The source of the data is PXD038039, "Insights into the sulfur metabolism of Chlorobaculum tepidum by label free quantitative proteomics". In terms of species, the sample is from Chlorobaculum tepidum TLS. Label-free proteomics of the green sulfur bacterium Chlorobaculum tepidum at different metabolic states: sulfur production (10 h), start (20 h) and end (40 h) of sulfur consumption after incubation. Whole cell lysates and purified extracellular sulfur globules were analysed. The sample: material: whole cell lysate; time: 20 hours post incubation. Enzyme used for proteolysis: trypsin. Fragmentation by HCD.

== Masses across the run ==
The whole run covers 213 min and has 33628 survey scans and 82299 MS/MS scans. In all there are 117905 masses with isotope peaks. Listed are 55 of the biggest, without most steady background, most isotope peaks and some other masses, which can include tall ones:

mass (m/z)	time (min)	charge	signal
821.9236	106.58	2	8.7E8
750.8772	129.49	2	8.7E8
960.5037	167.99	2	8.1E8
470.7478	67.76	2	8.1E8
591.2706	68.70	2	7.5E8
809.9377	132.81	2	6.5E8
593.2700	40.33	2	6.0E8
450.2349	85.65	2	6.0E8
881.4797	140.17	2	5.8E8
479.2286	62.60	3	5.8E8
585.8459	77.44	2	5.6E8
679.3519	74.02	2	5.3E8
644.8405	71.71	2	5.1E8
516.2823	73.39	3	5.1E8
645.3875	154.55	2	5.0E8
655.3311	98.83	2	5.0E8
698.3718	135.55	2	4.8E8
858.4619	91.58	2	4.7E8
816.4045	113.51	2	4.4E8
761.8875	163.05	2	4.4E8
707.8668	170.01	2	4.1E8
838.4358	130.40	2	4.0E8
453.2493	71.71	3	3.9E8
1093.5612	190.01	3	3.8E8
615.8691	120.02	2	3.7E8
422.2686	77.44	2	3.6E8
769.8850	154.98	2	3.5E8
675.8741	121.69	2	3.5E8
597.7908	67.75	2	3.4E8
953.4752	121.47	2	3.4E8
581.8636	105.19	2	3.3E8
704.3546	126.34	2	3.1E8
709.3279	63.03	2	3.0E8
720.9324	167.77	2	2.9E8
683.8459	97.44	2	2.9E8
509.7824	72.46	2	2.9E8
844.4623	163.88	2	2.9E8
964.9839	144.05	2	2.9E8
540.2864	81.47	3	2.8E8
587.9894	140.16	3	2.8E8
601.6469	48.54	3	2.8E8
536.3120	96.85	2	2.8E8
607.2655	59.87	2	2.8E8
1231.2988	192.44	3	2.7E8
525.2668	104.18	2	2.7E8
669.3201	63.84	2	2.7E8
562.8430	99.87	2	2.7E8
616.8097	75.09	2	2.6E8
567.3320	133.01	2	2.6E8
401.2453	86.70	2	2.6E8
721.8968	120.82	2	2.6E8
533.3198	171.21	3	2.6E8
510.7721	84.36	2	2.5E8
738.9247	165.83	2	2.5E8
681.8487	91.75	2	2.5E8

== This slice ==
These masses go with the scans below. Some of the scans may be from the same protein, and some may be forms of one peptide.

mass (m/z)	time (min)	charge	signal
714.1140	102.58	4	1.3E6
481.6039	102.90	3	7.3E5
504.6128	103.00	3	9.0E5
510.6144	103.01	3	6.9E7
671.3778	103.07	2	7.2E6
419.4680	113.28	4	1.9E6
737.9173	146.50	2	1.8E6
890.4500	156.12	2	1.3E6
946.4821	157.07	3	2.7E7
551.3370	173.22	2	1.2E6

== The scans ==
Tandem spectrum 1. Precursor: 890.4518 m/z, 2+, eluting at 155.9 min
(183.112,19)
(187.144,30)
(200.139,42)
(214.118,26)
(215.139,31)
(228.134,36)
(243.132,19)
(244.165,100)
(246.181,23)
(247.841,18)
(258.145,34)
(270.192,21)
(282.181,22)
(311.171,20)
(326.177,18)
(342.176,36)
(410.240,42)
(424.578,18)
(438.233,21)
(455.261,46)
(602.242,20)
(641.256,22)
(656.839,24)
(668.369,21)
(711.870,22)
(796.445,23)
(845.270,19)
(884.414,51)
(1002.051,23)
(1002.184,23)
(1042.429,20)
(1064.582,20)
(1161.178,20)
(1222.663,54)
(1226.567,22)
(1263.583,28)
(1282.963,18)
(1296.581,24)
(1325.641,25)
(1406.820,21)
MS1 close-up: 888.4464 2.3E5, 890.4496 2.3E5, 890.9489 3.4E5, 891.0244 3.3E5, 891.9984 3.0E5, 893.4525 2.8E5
Annotation: 200.14 a3, 228.13 b3, 244.17 y2, 258.15 int(ISG), 342.18 b4, 438.23 b5-NH3, 455.26 b5, 668.37 b7, 884.41 y8, 1226.57 y11, 1325.64 y12
Call: AGVNIVNDISGFSFDPK
Confidence: high
Protein: Dihydropteroate synthase (folP, Q8KBS7)

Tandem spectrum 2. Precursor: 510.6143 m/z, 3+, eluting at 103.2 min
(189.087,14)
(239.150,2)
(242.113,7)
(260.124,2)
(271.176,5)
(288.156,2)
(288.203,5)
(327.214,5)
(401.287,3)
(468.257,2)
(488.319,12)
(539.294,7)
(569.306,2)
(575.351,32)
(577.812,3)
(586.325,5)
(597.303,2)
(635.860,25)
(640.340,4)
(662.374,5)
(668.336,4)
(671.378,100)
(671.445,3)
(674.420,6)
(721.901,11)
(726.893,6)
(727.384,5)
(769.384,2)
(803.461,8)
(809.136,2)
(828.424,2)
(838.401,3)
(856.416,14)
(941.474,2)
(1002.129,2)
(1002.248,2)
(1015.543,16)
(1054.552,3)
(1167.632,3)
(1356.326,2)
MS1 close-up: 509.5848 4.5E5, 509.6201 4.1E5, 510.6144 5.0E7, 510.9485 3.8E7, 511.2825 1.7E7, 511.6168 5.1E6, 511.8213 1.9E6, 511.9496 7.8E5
Annotation: 189.09 b2, 242.11 b3-H2O, 260.12 b3, 271.18 y2-NH3, 288.16 int(SSI), 288.20 y2, 327.21 int(AVR), 401.29 y3, 468.26 int(VRPD), 488.32 y4, 575.35 y5, 577.81 y10-NH3++, 586.33 y10++, 635.86 y11++, 662.37 y12-H2O++, 671.38 y12++, 674.42 y6, 721.90 y13++, 803.46 y7, 828.42 a8, 838.40 b8-H2O, 856.42 b8, 1015.54 y9
Call: STAVRPDEVSSILR
Confidence: very high
Protein: ATP synthase subunit alpha (atpA, Q8KAW8)

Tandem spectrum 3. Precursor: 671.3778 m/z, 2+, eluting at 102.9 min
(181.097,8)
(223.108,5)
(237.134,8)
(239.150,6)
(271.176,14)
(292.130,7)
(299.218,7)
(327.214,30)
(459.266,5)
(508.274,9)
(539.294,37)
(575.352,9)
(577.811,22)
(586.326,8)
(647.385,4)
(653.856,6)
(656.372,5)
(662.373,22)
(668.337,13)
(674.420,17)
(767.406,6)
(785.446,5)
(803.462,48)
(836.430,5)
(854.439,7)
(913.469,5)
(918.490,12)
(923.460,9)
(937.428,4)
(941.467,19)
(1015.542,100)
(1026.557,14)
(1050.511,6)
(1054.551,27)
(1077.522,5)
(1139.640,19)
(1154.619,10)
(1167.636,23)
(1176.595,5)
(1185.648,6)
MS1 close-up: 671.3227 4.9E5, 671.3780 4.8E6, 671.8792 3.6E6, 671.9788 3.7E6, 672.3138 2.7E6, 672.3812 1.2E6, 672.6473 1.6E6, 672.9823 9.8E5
Compared with scan 2, the neutral mass is about 188.08 Da lighter. The peaks in common include that scan's y5, y6, y7, y9 and y10++. Moved by the same mass: scan 2's b8 to 668.34 (b6 here).
Annotation: 271.18 y2-NH3, 299.22 a3, 327.21 b3, 508.27 y9++, 539.29 b5, 575.35 y5, 577.81 y10-NH3++, 586.33 y10++, 662.37 prec-H2O++, 668.34 b6, 674.42 y6, 767.41 b7, 785.45 y7-H2O, 803.46 y7, 836.43 b8-H2O, 854.44 b8, 913.47 a9, 918.49 y8, 923.46 b9-H2O, 941.47 b9, 1015.54 y9, 1026.56 a10, 1054.55 b10, 1139.64 a11, 1154.62 y10-NH3, 1167.64 b11
Call: AVRPDEVSSILR
Confidence: very high
Protein: ATP synthase subunit alpha (atpA, Q8KAW8)

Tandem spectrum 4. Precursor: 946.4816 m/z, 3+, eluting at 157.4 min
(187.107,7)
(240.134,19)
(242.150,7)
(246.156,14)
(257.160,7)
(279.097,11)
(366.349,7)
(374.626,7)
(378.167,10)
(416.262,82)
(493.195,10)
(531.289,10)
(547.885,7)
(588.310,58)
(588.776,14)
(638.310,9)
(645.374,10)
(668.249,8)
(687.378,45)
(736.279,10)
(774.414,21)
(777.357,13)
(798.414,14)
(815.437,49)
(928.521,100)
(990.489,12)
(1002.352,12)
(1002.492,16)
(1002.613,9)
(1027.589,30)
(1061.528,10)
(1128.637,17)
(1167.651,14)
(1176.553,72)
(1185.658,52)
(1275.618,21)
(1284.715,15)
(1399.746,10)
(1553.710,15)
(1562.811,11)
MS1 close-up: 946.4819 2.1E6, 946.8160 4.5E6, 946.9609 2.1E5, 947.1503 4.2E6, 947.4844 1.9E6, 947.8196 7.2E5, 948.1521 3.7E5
Annotation: 240.13 b2-NH3, 242.15 int(QL), 246.16 y2, 257.16 b2, 279.10 int(YD), 378.17 int(DVY), 416.26 y4, 493.20 int(FESE), 531.29 y5, 588.31 y6, 588.78 b11++, 638.31 b12++, 645.37 b6, 687.38 y7, 774.41 b7, 777.36 b14++, 798.41 y8-NH3, 815.44 y8, 928.52 y9, 990.49 b9, 1027.59 y10, 1061.53 b10, 1128.64 y11, 1167.65 y12-H2O, 1176.55 b11, 1185.66 y12, 1275.62 b12, 1284.72 y13, 1399.75 y14, 1553.71 b14, 1562.81 y15
Call: KQLAGFESEADVYDVGTVLQVGDGIAR
Confidence: very high
Protein: ATP synthase subunit alpha (atpA, Q8KAW8)

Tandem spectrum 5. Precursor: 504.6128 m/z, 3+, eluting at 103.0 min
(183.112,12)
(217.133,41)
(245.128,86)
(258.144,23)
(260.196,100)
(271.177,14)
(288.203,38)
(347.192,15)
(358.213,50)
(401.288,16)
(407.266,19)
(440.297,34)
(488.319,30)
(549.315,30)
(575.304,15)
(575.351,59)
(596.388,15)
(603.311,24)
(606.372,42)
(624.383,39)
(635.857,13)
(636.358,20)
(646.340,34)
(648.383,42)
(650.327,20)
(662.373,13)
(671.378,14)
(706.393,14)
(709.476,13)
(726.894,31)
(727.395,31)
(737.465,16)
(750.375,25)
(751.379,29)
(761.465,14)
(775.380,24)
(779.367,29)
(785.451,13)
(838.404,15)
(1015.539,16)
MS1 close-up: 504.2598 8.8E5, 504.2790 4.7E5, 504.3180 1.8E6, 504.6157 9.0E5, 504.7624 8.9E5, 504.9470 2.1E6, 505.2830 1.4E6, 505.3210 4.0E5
Compared with scan 2, this peptide measures about 18.00 Da lighter. The peaks in common include that scan's y2, y3, y4, y5, y9, y11++ and y12++. Moved by the same mass: scan 2's b8 to 838.40.
Annotation: 271.18 y2-NH3, 288.20 y2, 401.29 y3, 488.32 y4, 575.35 y5, 635.86 y11++, 636.36 y11++ M+1, 662.37 y12-H2O++, 671.38 y12++, 785.45 y7-H2O, 838.40 b8, 1015.54 y9
Call: ST[Dehydrated]AVRPDEVSSILR
Confidence: low
Next best: S[Dehydrated]TAVRPDEVSSILR, very low
The fragments leave the site open.
Protein: ATP synthase subunit alpha (atpA, Q8KAW8)

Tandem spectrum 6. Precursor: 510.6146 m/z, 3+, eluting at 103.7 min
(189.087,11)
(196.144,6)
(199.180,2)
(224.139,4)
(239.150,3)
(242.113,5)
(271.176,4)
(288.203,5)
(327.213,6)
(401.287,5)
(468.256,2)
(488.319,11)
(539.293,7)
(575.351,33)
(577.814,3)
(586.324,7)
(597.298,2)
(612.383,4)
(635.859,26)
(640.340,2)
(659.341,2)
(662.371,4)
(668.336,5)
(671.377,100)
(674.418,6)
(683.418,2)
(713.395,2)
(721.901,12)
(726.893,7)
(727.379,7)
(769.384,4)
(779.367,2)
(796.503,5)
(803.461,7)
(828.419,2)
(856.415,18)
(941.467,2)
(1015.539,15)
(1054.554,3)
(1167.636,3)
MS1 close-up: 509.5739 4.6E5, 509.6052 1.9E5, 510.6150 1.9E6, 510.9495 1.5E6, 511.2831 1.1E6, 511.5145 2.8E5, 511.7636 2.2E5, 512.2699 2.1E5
Same precursor as scan 2. The peaks in common include scan 2's y5, y6, y7, y9, y10++, y11++, y12++ and y13++.
Annotation: 189.09 b2, 242.11 b3-H2O, 271.18 y2-NH3, 288.20 y2, 327.21 int(AVR), 401.29 y3, 468.26 int(VRPD), 488.32 y4, 575.35 y5, 577.81 y10-NH3++, 586.32 y10++, 635.86 y11++, 662.37 y12-H2O++, 671.38 y12++, 674.42 y6, 721.90 y13++, 727.38 b7, 803.46 y7, 828.42 a8, 856.42 b8, 1015.54 y9
Call: STAVRPDEVSSILR
Confidence: very high
Protein: ATP synthase subunit alpha (atpA, Q8KAW8)

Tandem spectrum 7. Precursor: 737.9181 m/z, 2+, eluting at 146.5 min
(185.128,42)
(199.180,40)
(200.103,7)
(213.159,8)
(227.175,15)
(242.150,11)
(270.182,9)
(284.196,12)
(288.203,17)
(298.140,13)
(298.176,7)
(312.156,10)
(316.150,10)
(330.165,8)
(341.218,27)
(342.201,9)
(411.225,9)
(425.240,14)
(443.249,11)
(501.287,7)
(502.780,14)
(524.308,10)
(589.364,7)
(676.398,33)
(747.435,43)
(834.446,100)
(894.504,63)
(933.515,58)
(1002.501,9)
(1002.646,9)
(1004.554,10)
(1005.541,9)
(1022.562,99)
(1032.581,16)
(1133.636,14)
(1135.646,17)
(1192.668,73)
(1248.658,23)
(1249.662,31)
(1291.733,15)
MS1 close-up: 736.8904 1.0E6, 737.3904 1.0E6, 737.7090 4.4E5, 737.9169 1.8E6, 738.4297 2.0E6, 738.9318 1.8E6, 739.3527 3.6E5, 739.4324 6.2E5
Annotation: 199.18 a2, 227.18 b2, 298.14 int(DTV-H2O), 298.18 int(VPT), 312.16 int(IDT-H2O), 316.15 int(DTV), 330.17 int(IDT), 342.20 b3, 425.24 b4-H2O, 443.25 b4, 524.31 b5-H2O, 834.45 y7, 933.52 y8, 1032.58 y9, 1133.64 y10, 1248.66 y11, 1249.66 y11 M+1
Call: IIDTVVPTNLFSR
Confidence: high
Protein: Uncharacterized protein (CT1366, Q8KCP7)
Likely also present: ALVGIQFASTTVLR [z=2] - 185.13 b2, 284.20 b3, 288.20 y2, 341.22 b4, 589.36 y5, 676.40 y6, 747.44 y7, 894.50 y8, 1022.56 y9, 1135.65 y10, 1192.67 y11, 1291.73 y12

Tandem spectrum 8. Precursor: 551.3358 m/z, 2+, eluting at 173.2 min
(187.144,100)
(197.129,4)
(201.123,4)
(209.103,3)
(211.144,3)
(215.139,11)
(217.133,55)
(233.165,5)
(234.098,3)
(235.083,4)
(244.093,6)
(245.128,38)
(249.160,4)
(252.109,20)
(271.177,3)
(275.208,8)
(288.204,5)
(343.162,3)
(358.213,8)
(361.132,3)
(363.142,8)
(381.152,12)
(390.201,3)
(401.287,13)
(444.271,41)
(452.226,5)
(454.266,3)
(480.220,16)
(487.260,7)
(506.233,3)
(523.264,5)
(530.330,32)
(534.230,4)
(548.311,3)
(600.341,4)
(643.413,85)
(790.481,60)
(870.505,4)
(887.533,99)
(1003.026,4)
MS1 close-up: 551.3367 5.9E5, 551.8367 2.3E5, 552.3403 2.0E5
Annotation: 187.14 a2, 197.13 b2-H2O, 211.14 int(IP), 215.14 b2, 217.13 int(PF-CO), 245.13 int(PF), 271.18 y2-NH3, 288.20 y2, 358.21 int(IPF), 390.20 int(FIE), 401.29 y3, 444.27 y7++, 530.33 y4, 600.34 int(PFIEL), 643.41 y5, 790.48 y6, 870.51 y7-NH3, 887.53 y7
Call: TIPFIELLR
Confidence: very high
Protein: Dihydropteroate synthase (folP, Q8KBS7)

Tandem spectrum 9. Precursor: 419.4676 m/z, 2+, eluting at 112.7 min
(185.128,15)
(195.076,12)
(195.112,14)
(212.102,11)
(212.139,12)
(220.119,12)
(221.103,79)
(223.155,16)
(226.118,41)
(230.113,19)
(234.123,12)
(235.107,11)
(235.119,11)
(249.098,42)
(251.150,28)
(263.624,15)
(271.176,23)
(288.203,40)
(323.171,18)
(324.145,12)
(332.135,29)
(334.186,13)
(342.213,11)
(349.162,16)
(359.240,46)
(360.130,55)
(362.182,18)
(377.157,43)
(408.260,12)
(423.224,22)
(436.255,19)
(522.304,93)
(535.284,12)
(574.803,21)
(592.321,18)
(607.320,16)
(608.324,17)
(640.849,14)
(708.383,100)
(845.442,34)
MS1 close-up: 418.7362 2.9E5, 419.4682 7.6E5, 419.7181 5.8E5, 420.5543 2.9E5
Annotation: nothing assigned
Call: none found

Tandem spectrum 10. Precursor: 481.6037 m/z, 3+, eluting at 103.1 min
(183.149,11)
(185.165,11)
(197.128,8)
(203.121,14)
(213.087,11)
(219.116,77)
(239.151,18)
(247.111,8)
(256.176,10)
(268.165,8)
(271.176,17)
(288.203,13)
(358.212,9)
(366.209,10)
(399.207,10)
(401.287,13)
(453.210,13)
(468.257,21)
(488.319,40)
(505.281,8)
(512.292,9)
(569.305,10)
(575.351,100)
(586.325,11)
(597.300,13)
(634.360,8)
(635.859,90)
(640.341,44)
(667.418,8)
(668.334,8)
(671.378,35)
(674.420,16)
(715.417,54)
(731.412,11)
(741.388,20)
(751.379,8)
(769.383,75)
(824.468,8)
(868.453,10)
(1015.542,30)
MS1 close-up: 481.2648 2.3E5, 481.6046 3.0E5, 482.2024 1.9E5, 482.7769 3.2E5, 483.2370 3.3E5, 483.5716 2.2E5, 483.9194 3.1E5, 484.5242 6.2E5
Compared with scan 2, this peptide measures about 87.03 Da lighter. Shared peaks include that scan's y3, y4, y5, y6, y9, y10++, y11++ and y12++. Moved by the same mass: scan 2's b8 to 769.38 (b7 here).
Annotation: 213.09 int(PD), 256.18 int(VR), 271.18 y2-NH3, 288.20 y2, 401.29 y3, 468.26 int(VRPD), 488.32 y4, 575.35 y5, 586.33 y10++, 635.86 y11++, 640.34 b6, 671.38 y12++, 674.42 y6, 741.39 a7, 751.38 b7-H2O, 769.38 b7, 868.45 b8, 1015.54 y9
Call: TAVRPDEVSSILR
Confidence: very high
Protein: ATP synthase subunit alpha (atpA, Q8KAW8)

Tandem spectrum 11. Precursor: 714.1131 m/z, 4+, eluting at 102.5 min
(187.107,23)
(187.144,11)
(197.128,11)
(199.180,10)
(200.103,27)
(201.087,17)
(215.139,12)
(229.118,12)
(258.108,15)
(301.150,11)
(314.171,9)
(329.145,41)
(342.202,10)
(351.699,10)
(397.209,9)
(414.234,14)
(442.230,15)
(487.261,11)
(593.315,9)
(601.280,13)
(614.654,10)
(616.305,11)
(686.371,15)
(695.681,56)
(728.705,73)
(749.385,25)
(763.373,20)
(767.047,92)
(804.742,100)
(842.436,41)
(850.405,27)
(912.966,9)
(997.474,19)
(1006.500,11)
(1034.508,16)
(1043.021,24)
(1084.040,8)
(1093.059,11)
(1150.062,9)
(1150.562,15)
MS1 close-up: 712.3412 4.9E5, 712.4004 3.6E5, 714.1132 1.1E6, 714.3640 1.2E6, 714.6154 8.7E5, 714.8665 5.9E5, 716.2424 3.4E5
Annotation: 187.11 int(VS), 197.13 int(PV), 200.10 b3, 201.09 int(AE), 229.12 int(ID), 258.11 int(GAE), 301.15 a4, 314.17 int(AEI), 329.15 b4, 342.20 int(IID), 351.70 y5++, 414.23 a5, 442.23 b5, 593.32 y10++, 614.65 y17+++, 695.68 y20+++, 728.71 y21+++, 749.39 y14++, 767.05 y22+++, 804.74 y23+++, 842.44 y24+++, 912.97 y17-NH3++, 1034.51 y20-NH3++, 1043.02 y20++, 1084.04 y21-NH3++, 1150.06 y22++, 1150.56 y22++ M+1
Call: AGAEIIDVGGESTRPGSAPVSAEEEIRR
Confidence: high
Protein: Dihydropteroate synthase (folP, Q8KBS7)
Likely also present: DVNKM[Oxidation]DDYM[Oxidation]FSFETNPR [z=3] - 487.26 y4, 616.31 y5, 763.37 y6, 850.41 y7, 997.47 y8

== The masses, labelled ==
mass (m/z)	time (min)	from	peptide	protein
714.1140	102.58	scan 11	AGAEIIDVGGESTRPGSAPVSAEEEIRR	folP
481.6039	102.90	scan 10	TAVRPDEVSSILR	atpA
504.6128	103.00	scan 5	ST[Dehydrated]AVRPDEVSSILR (site uncertain)	atpA
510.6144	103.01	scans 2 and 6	STAVRPDEVSSILR	atpA
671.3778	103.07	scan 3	AVRPDEVSSILR	atpA
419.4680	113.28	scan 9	unassigned	-
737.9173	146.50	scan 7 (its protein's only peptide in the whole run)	IIDTVVPTNLFSR	Uncharacterized protein (Q8KCP7) (rests on one peptide)
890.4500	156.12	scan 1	AGVNIVNDISGFSFDPK	folP
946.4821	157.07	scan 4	KQLAGFESEADVYDVGTVLQVGDGIAR	atpA
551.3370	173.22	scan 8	TIPFIELLR	folP

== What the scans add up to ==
- Scans 1, 8 and 11: 3 peptides of Dihydropteroate synthase (folP, Q8KBS7). These scans cover residues 68-104 and 127-143 of its 304 residues.
- Scans 2, 3, 4, 5, 6 and 10: 4 peptides of ATP synthase subunit alpha (atpA, Q8KAW8). These scans cover residues 2-42 of its 526 residues.